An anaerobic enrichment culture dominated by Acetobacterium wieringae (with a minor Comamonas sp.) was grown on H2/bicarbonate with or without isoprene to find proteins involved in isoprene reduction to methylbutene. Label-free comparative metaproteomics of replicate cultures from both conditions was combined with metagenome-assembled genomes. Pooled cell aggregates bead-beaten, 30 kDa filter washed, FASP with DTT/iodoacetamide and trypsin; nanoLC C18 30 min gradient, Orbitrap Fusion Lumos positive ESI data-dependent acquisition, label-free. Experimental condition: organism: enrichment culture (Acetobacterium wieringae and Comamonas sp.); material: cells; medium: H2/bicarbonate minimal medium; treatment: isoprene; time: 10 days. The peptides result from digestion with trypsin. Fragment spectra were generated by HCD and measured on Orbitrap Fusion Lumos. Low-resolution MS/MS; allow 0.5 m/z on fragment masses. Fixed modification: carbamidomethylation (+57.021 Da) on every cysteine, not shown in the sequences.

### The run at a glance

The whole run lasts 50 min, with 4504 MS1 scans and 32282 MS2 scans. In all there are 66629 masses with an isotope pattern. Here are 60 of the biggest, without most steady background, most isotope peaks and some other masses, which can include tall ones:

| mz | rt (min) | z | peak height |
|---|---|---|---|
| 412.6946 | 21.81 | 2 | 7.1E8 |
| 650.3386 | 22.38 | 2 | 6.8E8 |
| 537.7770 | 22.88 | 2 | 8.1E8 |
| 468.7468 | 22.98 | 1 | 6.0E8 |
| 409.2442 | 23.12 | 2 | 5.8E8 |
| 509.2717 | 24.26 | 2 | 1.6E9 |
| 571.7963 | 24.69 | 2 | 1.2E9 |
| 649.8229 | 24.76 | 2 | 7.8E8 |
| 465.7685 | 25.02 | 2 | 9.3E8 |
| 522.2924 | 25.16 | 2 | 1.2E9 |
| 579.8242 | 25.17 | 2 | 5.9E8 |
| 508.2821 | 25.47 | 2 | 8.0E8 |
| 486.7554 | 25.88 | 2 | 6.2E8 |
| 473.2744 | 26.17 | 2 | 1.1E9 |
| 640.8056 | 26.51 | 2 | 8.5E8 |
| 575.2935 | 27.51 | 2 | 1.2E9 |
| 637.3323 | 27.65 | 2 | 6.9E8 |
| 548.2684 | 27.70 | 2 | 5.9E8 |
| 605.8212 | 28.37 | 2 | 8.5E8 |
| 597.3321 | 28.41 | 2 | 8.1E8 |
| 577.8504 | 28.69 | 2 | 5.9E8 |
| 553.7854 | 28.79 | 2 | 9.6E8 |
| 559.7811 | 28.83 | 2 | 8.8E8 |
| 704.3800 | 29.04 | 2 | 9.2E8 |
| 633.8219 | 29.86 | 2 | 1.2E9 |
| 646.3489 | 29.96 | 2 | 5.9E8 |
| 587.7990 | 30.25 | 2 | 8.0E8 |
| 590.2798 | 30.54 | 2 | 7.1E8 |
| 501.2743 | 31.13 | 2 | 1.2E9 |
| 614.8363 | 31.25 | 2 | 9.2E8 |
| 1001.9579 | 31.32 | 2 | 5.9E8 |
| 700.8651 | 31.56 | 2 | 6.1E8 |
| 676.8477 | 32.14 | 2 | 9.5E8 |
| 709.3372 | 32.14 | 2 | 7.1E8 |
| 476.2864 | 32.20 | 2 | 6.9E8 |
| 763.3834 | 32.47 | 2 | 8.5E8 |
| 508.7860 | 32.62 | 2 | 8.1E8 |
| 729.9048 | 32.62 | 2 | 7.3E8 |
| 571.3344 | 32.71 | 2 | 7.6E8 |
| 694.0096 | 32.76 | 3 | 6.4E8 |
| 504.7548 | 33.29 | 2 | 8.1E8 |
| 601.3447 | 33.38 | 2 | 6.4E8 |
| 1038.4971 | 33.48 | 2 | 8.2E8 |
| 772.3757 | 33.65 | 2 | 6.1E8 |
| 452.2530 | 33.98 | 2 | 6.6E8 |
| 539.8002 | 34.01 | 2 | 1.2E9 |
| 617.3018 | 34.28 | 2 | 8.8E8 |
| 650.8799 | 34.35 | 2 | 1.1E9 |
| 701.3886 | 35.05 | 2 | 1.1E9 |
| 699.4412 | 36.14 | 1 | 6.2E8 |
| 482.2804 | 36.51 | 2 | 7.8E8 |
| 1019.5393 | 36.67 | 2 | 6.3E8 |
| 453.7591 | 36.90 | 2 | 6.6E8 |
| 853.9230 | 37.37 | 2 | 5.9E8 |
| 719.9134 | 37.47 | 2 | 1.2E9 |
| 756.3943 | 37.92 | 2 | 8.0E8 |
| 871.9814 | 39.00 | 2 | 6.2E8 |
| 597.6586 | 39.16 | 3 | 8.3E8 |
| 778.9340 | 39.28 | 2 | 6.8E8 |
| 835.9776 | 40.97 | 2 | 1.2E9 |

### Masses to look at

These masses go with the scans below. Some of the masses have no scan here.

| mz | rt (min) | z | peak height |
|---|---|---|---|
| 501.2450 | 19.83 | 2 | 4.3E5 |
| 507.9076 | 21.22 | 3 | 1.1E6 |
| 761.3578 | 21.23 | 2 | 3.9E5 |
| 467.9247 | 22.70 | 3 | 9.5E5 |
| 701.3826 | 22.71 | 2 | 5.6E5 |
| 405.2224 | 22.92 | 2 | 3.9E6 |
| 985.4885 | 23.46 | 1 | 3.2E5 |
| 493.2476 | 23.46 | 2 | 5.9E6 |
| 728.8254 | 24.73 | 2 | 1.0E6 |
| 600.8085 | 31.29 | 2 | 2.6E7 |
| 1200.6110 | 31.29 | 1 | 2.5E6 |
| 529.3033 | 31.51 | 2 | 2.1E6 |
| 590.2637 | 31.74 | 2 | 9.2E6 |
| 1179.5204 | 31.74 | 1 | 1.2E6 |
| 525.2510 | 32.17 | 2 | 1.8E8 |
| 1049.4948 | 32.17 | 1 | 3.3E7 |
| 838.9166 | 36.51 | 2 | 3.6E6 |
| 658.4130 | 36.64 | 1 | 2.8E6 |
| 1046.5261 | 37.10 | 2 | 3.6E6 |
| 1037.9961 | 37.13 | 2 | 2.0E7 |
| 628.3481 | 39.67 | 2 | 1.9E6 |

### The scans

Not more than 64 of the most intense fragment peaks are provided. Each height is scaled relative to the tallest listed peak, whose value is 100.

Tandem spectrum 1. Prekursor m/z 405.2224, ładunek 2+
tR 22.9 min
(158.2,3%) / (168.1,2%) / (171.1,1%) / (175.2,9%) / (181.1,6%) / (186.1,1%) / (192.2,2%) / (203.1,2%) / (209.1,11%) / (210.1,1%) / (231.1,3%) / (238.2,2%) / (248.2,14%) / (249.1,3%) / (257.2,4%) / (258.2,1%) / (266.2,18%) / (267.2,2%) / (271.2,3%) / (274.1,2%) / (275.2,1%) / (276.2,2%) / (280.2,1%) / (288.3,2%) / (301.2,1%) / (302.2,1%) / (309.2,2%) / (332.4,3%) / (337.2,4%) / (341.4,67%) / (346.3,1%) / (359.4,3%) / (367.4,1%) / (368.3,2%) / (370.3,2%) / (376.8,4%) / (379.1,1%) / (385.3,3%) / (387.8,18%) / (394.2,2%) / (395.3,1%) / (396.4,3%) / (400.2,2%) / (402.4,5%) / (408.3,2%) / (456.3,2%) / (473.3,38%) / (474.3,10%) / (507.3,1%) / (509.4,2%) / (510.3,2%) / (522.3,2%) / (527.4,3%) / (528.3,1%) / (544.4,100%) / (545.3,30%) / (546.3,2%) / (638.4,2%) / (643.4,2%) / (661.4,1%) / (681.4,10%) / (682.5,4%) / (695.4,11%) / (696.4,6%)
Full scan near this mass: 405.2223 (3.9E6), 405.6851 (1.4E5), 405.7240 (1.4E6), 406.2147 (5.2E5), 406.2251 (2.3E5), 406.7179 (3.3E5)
Call: GAHAANIR, secure
Peaks accounted for: 175.2 -> y_1+; 288.3 -> y_2+; 402.4 -> y_3+; 473.3 -> y_4+; 544.4 -> y_5+; 681.4 -> y_6+; 341.4 -> y_6++; 376.8 -> y_7++; 266.2 -> b_3+; 337.2 -> b_4+; 522.3 -> b_6+; 158.2 -> y_1-NH3+; 271.2 -> y_2-NH3+; 385.3 -> y_3-NH3+; 527.4 -> y_5-NH3+; 248.2 -> b_3-H2O+; 238.2 -> a_3+; 396.4 -> prec-H2O++; 474.3 -> y_4+ isotope; 545.3 -> y_5+ isotope; 682.5 -> y_6+ isotope

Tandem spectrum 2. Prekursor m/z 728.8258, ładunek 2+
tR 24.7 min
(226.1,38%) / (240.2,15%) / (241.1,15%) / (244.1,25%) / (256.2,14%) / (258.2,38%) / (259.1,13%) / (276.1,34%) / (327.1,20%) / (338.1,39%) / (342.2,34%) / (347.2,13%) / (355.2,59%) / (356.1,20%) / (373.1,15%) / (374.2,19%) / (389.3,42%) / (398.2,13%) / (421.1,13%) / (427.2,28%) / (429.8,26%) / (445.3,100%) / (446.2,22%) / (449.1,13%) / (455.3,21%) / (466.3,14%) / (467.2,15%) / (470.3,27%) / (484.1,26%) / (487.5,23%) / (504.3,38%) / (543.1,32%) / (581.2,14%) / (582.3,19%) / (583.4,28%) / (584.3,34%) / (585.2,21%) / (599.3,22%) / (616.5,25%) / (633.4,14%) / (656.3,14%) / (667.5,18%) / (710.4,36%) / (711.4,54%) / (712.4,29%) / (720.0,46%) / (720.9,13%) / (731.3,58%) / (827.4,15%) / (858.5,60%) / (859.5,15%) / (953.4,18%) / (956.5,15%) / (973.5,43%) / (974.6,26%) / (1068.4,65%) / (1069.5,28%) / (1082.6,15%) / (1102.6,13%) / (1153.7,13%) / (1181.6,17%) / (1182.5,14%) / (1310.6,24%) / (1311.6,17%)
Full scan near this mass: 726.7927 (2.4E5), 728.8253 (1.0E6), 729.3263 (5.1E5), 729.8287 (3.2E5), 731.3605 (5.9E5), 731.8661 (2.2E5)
Call: [Gln->pyro-Glu]-QNEEDKPEDLEK, secure
Peaks accounted for: 276.1 -> y_2+; 389.3 -> y_3+; 504.3 -> y_4+; 633.4 -> y_5+; 858.5 -> y_7+; 429.8 -> y_7++; 973.5 -> y_8+; 487.5 -> y_8++; 1102.6 -> y_9+; 616.5 -> y_10++; 226.1 -> b_2+; 355.2 -> b_3+; 484.1 -> b_4+; 599.3 -> b_5+; 953.4 -> b_8+; 1068.4 -> b_9+; 1181.6 -> b_10+; 1310.6 -> b_11+; 258.2 -> y_2-H2O+; 956.5 -> y_8-NH3+; 338.1 -> b_3-NH3+; 466.3 -> b_4-H2O+; 467.2 -> b_4-NH3+; 581.2 -> b_5-H2O+; 582.3 -> b_5-NH3+; 327.1 -> a_3+; 720.0 -> prec-H2O++; 356.1 -> b_3+ isotope; 859.5 -> y_7+ isotope; 974.6 -> y_8+ isotope; 1069.5 -> b_9+ isotope; 1182.5 -> b_10+ isotope; 1311.6 -> b_11+ isotope

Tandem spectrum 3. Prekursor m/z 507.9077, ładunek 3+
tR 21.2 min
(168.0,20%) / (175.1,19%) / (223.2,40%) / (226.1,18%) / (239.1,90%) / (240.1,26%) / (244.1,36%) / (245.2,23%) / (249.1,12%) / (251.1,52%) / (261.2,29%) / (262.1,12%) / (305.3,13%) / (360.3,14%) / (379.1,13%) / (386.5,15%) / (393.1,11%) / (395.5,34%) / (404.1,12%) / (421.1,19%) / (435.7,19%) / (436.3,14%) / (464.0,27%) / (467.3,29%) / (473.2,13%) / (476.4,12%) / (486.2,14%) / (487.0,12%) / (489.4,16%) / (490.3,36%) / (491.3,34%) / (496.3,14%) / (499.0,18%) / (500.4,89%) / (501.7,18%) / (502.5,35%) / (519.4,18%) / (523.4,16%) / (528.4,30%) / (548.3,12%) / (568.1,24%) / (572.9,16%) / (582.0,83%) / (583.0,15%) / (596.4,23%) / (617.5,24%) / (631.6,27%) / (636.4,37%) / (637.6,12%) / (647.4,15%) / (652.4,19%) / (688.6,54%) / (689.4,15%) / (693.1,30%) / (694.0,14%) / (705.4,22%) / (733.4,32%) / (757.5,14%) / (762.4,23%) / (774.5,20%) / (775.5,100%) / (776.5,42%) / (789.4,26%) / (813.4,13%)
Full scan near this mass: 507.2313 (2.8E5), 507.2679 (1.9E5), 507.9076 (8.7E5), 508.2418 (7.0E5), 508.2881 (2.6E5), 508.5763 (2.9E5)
Call: HLTDEHHEYVNK, secure
Peaks accounted for: 261.2 -> y_2+; 360.3 -> y_3+; 523.4 -> y_4+; 652.4 -> y_5+; 789.4 -> y_6+; 395.5 -> y_6++; 464.0 -> y_7++; 528.4 -> y_8++; 636.4 -> y_10++; 693.1 -> y_11++; 251.1 -> b_2+; 467.3 -> b_4+; 596.4 -> b_5+; 733.4 -> b_6+; 435.7 -> b_7++; 500.4 -> b_8++; 582.0 -> b_9++; 631.6 -> b_10++; 688.6 -> b_11++; 572.9 -> b_9-H2O++; 223.2 -> a_2+

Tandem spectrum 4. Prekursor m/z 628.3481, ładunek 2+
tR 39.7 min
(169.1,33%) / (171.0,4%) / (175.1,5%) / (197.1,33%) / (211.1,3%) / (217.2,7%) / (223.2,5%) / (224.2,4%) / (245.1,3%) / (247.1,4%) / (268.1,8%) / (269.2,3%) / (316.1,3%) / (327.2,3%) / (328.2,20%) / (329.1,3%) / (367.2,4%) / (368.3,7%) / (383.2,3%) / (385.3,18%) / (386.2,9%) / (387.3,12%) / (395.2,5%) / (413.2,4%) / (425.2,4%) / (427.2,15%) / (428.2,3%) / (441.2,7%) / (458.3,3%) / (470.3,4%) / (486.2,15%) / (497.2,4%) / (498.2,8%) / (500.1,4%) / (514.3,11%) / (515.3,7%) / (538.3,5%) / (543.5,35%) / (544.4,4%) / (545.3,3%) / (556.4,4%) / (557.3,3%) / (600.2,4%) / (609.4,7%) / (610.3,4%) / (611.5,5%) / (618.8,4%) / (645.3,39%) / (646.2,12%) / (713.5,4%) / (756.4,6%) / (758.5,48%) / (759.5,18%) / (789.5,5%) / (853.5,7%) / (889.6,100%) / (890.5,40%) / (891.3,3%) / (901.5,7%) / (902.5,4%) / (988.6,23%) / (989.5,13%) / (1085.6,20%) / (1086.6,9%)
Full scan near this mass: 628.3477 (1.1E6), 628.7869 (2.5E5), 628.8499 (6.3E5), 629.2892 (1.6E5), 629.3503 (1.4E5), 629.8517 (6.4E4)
Call: GLPVMIMEPLR, secure
Peaks accounted for: 175.1 -> y_1+; 385.3 -> y_3+; 514.3 -> y_4+; 645.3 -> y_5+; 758.5 -> y_6+; 889.6 -> y_7+; 988.6 -> y_8+; 1085.6 -> y_9+; 543.5 -> y_9++; 171.0 -> b_2+; 268.1 -> b_3+; 367.2 -> b_4+; 498.2 -> b_5+; 611.5 -> b_6+; 368.3 -> y_3-NH3+; 853.5 -> b_8-H2O+; 470.3 -> a_5+; 646.2 -> y_5+ isotope; 759.5 -> y_6+ isotope; 890.5 -> y_7+ isotope; 989.5 -> y_8+ isotope; 1086.6 -> y_9+ isotope

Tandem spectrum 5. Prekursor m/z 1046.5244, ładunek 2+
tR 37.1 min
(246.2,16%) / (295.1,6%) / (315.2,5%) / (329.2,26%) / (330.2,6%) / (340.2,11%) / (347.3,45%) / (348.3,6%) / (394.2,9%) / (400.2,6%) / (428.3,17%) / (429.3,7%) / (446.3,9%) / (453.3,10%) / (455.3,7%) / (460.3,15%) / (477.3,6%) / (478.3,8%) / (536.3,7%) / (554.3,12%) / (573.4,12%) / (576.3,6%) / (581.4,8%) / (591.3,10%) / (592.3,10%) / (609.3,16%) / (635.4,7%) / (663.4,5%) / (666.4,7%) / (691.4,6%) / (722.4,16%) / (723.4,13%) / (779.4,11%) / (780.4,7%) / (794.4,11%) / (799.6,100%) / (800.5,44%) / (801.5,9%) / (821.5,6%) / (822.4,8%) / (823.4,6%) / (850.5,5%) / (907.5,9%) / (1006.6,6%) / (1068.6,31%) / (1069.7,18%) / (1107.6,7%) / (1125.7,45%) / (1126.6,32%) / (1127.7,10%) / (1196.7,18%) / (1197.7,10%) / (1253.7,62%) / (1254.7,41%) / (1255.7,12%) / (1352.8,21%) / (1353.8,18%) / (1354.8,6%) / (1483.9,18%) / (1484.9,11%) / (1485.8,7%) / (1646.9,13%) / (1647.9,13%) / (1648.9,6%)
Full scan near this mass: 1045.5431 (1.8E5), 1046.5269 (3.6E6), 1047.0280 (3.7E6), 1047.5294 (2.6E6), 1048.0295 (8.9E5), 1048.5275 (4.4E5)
Call: MNTVYMVGAGPGDPELITVK, secure
Peaks accounted for: 347.3 -> y_3+; 460.3 -> y_4+; 573.4 -> y_5+; 799.6 -> y_7+; 1068.6 -> y_10+; 1125.7 -> y_11+; 1196.7 -> y_12+; 1253.7 -> y_13+; 1352.8 -> y_14+; 1483.9 -> y_15+; 1646.9 -> y_16+; 446.3 -> b_4+; 609.3 -> b_5+; 1107.6 -> y_11-H2O+; 554.3 -> y_11-H2O++; 329.2 -> b_3-H2O+; 428.3 -> b_4-H2O+; 591.3 -> b_5-H2O+; 722.4 -> b_6-H2O+; 821.5 -> b_7-H2O+; 822.4 -> b_7-NH3+; 1006.6 -> b_10-H2O+; 581.4 -> a_5+; 246.2 -> b_2+ or y_2+; 800.5 -> y_7+ isotope; 1069.7 -> y_10+ isotope; 1126.6 -> y_11+ isotope; 1197.7 -> y_12+ isotope; 1254.7 -> y_13+ isotope; 1353.8 -> y_14+ isotope; 1484.9 -> y_15+ isotope; 1647.9 -> y_16+ isotope

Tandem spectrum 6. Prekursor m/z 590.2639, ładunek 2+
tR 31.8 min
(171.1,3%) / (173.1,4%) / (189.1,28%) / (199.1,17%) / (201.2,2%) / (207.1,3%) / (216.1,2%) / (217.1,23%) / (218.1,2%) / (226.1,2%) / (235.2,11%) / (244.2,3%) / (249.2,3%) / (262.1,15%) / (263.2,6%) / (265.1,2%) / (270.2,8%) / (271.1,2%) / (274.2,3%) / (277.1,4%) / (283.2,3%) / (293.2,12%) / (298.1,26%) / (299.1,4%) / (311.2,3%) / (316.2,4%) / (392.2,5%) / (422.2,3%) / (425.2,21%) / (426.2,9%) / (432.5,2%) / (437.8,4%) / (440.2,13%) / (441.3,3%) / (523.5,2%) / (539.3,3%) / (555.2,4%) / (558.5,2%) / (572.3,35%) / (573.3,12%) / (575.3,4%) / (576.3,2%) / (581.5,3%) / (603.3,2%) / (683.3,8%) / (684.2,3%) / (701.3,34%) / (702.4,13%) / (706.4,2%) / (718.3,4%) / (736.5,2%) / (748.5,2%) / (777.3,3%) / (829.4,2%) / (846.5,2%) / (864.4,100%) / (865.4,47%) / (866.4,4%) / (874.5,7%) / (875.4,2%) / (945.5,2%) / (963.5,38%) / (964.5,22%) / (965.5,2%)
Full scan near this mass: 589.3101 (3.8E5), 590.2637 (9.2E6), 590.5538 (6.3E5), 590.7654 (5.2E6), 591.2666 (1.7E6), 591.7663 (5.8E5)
Call: DTVYEFYDK, secure
Peaks accounted for: 262.1 -> y_2+; 425.2 -> y_3+; 572.3 -> y_4+; 701.3 -> y_5+; 864.4 -> y_6+; 963.5 -> y_7+; 217.1 -> b_2+; 316.2 -> b_3+; 244.2 -> y_2-H2O+; 555.2 -> y_4-NH3+; 683.3 -> y_5-H2O+; 945.5 -> y_7-H2O+; 199.1 -> b_2-H2O+; 298.1 -> b_3-H2O+; 189.1 -> a_2+; 573.3 -> y_4+ isotope; 702.4 -> y_5+ isotope; 865.4 -> y_6+ isotope; 964.5 -> y_7+ isotope

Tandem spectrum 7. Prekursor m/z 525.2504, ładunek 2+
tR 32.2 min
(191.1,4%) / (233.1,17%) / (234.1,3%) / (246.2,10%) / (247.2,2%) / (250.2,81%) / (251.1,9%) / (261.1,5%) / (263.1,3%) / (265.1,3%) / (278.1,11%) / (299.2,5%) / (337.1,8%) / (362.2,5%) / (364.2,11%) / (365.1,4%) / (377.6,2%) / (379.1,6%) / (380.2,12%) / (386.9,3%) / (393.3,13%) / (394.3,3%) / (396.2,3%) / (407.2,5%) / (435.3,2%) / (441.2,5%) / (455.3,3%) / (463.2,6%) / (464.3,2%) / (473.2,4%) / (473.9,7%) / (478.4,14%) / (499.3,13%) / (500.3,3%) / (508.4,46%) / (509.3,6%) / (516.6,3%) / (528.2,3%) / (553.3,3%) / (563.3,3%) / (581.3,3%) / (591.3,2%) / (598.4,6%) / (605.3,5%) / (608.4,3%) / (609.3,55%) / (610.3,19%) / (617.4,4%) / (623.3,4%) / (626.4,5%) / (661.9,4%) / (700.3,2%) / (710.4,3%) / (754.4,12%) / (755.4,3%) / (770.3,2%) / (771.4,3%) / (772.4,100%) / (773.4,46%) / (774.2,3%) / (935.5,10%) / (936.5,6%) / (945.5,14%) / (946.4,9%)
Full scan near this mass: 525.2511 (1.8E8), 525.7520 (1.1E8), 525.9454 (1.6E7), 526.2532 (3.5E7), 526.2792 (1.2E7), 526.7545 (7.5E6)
Call: NYYTDFVK, secure
Peaks accounted for: 246.2 -> y_2+; 393.3 -> y_3+; 508.4 -> y_4+; 609.3 -> y_5+; 772.4 -> y_6+; 935.5 -> y_7+; 278.1 -> b_2+; 441.2 -> b_3+; 591.3 -> y_5-H2O+; 754.4 -> y_6-H2O+; 261.1 -> b_2-NH3+; 250.2 -> a_2+; 394.3 -> y_3+ isotope; 509.3 -> y_4+ isotope; 610.3 -> y_5+ isotope; 773.4 -> y_6+ isotope; 936.5 -> y_7+ isotope

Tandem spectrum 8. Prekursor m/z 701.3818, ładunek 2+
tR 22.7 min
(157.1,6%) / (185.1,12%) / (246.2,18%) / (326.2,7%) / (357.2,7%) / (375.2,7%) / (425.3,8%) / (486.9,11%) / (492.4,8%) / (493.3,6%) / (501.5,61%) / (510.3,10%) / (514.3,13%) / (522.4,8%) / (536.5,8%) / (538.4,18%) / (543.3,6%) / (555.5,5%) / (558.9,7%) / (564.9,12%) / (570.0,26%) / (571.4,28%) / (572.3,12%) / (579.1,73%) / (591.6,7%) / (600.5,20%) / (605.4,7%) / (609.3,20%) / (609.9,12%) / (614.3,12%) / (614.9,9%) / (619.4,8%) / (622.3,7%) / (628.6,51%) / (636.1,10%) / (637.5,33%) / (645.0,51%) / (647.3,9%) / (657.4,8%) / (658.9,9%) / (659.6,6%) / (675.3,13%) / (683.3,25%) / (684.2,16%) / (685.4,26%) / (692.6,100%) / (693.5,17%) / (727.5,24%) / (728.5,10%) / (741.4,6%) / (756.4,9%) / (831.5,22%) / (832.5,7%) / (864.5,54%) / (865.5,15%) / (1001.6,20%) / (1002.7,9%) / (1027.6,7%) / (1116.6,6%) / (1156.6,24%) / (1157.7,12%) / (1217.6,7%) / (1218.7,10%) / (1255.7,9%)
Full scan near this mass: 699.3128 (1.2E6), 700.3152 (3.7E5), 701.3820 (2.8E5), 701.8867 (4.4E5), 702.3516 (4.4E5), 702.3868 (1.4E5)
Call: IATDHHRPVEVK, secure
Peaks accounted for: 246.2 -> y_2+; 375.2 -> y_3+; 571.4 -> y_5+; 727.5 -> y_6+; 864.5 -> y_7+; 1001.6 -> y_8+; 501.5 -> y_8++; 1116.6 -> y_9+; 558.9 -> y_9++; 1217.6 -> y_10+; 609.3 -> y_10++; 645.0 -> y_11++; 185.1 -> b_2+; 538.4 -> b_5+; 675.3 -> b_6+; 831.5 -> b_7+; 1027.6 -> b_9+; 514.3 -> b_9++; 1156.6 -> b_10+; 579.1 -> b_10++; 1255.7 -> b_11+; 628.6 -> b_11++; 357.2 -> y_3-H2O+; 492.4 -> y_8-H2O++; 600.5 -> y_10-H2O++; 657.4 -> b_6-H2O+; 157.1 -> a_2+; 510.3 -> a_5+; 647.3 -> a_6+; 692.6 -> prec-H2O++; 572.3 -> y_5+ isotope; 728.5 -> y_6+ isotope; 832.5 -> b_7+ isotope; 865.5 -> y_7+ isotope; 1002.7 -> y_8+ isotope; 1157.7 -> b_10+ isotope

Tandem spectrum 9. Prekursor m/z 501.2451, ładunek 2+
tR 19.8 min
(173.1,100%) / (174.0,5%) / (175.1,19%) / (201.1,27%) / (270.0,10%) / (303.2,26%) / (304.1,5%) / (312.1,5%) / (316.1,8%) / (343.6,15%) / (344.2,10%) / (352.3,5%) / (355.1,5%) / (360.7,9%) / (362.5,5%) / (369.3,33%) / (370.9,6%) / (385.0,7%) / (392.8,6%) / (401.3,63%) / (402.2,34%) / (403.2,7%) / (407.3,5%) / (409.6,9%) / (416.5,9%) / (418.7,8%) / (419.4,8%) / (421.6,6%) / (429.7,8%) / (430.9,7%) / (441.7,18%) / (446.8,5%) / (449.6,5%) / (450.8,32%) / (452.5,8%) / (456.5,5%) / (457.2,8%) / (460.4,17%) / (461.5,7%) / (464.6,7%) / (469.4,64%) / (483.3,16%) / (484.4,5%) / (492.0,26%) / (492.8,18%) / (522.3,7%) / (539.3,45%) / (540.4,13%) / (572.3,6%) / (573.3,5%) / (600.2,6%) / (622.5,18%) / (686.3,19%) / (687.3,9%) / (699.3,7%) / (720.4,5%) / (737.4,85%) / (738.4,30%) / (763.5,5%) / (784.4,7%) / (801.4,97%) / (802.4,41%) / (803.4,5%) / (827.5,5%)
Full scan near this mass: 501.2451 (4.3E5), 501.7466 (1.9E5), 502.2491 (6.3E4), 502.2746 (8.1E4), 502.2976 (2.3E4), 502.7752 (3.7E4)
Call: TVDM[Oxidation]HVQR, secure
Peaks accounted for: 175.1 -> y_1+; 303.2 -> y_2+; 539.3 -> y_4+; 686.3 -> y_5+; 343.6 -> y_5++; 801.4 -> y_6+; 401.3 -> y_6++; 450.8 -> y_7++; 201.1 -> b_2+; 316.1 -> b_3+; 600.2 -> b_5+; 699.3 -> b_6+; 827.5 -> b_7+; 522.3 -> y_4-NH3+; 784.4 -> y_6-NH3+; 441.7 -> y_7-H2O++; 173.1 -> a_2+; 572.3 -> a_5+; 540.4 -> y_4+ isotope; 687.3 -> y_5+ isotope; 802.4 -> y_6+ isotope

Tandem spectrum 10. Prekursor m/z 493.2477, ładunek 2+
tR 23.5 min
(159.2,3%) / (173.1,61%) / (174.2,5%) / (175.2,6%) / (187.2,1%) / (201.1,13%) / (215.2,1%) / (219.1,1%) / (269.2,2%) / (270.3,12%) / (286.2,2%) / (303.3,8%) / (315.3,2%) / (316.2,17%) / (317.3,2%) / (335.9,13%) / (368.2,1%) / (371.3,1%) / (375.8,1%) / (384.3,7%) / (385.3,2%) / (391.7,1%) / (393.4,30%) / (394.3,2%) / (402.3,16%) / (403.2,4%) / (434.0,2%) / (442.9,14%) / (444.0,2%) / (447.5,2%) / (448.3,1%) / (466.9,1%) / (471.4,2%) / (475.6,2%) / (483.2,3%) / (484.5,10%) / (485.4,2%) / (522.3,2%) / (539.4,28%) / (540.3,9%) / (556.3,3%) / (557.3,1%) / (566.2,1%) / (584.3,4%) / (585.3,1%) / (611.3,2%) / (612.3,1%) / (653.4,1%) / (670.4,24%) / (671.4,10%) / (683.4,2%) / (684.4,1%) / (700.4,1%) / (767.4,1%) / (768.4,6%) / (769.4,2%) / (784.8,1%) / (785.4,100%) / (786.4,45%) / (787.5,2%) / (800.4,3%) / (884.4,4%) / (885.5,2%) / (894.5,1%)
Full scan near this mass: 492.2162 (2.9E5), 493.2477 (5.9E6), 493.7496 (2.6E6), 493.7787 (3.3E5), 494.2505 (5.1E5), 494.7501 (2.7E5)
Relative to scan 9, this peptide measures about 15.99 Da lighter. The peaks in common include that scan's b_2+, b_3+, y_1+, y_2+ and y_4+. Shifted by that mass, divided by the ion's charge: scan 9's b_5+ to 584.3, b_6+ to 683.4, y_5+ to 670.4, y_5++ to 335.9, y_6+ to 785.4.
Call: TVDMHVQR, secure
Peaks accounted for: 175.2 -> y_1+; 303.3 -> y_2+; 402.3 -> y_3+; 539.4 -> y_4+; 270.3 -> y_4++; 670.4 -> y_5+; 335.9 -> y_5++; 785.4 -> y_6+; 393.4 -> y_6++; 884.4 -> y_7+; 442.9 -> y_7++; 201.1 -> b_2+; 316.2 -> b_3+; 584.3 -> b_5+; 683.4 -> b_6+; 768.4 -> y_6-NH3+; 173.1 -> a_2+; 556.3 -> a_5+; 484.5 -> prec-H2O++; 403.2 -> y_3+ isotope; 540.3 -> y_4+ isotope; 585.3 -> b_5+ isotope; 671.4 -> y_5+ isotope; 684.4 -> b_6+ isotope; 769.4 -> y_6-NH3+ isotope; 786.4 -> y_6+ isotope; 885.5 -> y_7+ isotope

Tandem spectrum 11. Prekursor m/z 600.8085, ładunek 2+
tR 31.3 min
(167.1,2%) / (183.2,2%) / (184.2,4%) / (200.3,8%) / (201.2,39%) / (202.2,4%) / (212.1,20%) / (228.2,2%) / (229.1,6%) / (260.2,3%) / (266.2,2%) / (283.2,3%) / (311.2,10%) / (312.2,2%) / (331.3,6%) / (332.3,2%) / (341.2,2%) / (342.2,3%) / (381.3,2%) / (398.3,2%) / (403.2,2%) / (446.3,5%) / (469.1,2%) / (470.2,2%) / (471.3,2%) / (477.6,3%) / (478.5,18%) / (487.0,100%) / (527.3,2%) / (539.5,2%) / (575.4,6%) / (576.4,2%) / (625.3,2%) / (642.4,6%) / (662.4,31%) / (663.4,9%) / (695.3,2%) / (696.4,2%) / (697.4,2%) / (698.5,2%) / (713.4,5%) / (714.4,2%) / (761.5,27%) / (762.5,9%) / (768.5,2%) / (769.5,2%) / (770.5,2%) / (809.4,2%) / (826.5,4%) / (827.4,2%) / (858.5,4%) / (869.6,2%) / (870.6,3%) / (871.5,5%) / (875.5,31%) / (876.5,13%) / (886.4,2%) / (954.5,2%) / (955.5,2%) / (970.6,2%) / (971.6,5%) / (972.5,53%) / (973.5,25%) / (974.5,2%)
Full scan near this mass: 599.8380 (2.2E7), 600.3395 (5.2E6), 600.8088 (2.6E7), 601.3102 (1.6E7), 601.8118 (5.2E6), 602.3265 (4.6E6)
Call: DIPNVSEDALK, secure
Peaks accounted for: 260.2 -> y_2+; 331.3 -> y_3+; 446.3 -> y_4+; 575.4 -> y_5+; 662.4 -> y_6+; 761.5 -> y_7+; 381.3 -> y_7++; 875.5 -> y_8+; 972.5 -> y_9+; 487.0 -> y_9++; 229.1 -> b_2+; 870.6 -> b_8+; 858.5 -> y_8-NH3+; 212.1 -> b_2-NH3+; 201.2 -> a_2+; 576.4 -> y_5+ isotope; 663.4 -> y_6+ isotope; 762.5 -> y_7+ isotope; 876.5 -> y_8+ isotope; 973.5 -> y_9+ isotope

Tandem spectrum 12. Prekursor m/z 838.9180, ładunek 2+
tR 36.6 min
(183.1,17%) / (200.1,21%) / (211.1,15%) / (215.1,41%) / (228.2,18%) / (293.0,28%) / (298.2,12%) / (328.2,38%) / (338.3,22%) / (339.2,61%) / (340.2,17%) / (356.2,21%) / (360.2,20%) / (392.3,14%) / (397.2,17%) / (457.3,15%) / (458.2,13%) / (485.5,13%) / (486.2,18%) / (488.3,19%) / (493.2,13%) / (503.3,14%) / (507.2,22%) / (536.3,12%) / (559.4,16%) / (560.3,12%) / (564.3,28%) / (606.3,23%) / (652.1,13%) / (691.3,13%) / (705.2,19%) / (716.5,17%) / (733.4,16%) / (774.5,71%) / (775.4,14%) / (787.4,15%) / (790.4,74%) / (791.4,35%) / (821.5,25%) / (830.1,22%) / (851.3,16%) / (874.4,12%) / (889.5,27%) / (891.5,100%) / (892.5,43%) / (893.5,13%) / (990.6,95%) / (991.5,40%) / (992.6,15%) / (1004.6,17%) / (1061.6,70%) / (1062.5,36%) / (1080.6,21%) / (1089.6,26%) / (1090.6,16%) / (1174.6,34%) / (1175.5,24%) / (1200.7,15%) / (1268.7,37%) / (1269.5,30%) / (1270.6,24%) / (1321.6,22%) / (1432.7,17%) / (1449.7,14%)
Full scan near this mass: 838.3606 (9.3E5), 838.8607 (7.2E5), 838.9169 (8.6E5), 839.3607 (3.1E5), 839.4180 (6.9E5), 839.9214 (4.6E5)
Call: QVQFLGDDPISQAMK, secure
Peaks accounted for: 564.3 -> y_5+; 774.5 -> y_7+; 889.5 -> y_8+; 1004.6 -> y_9+; 1061.6 -> y_10+; 1174.6 -> y_11+; 1321.6 -> y_12+; 1449.7 -> y_13+; 228.2 -> b_2+; 356.2 -> b_3+; 503.3 -> b_4+; 1200.7 -> b_11+; 1432.7 -> y_13-NH3+; 716.5 -> y_13-H2O++; 211.1 -> b_2-NH3+; 338.3 -> b_3-H2O+; 339.2 -> b_3-NH3+; 486.2 -> b_4-NH3+; 200.1 -> a_2+; 328.2 -> a_3+; 830.1 -> prec-H2O++; 775.4 -> y_7+ isotope; 1062.5 -> y_10+ isotope; 1175.5 -> y_11+ isotope

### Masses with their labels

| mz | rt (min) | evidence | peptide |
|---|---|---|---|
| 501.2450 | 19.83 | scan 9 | TVDM[Oxidation]HVQR |
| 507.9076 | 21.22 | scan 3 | HLTDEHHEYVNK |
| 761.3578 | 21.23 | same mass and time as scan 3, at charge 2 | HLTDEHHEYVNK |
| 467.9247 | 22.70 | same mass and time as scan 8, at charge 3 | IATDHHRPVEVK |
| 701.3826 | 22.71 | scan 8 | IATDHHRPVEVK |
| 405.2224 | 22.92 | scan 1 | GAHAANIR |
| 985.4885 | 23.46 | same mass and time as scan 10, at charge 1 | TVDMHVQR |
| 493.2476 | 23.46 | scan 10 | TVDMHVQR |
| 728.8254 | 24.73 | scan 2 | [Gln->pyro-Glu]-QNEEDKPEDLEK |
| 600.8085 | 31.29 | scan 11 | DIPNVSEDALK |
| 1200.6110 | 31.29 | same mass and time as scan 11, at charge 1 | DIPNVSEDALK |
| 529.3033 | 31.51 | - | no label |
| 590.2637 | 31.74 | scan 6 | DTVYEFYDK |
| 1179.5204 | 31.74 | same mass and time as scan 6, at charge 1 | DTVYEFYDK |
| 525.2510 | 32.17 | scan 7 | NYYTDFVK |
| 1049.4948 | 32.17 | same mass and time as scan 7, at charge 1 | NYYTDFVK |
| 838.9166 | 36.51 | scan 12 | QVQFLGDDPISQAMK |
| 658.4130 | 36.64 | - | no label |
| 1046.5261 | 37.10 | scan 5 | MNTVYMVGAGPGDPELITVK |
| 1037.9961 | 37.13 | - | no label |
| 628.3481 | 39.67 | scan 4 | GLPVMIMEPLR |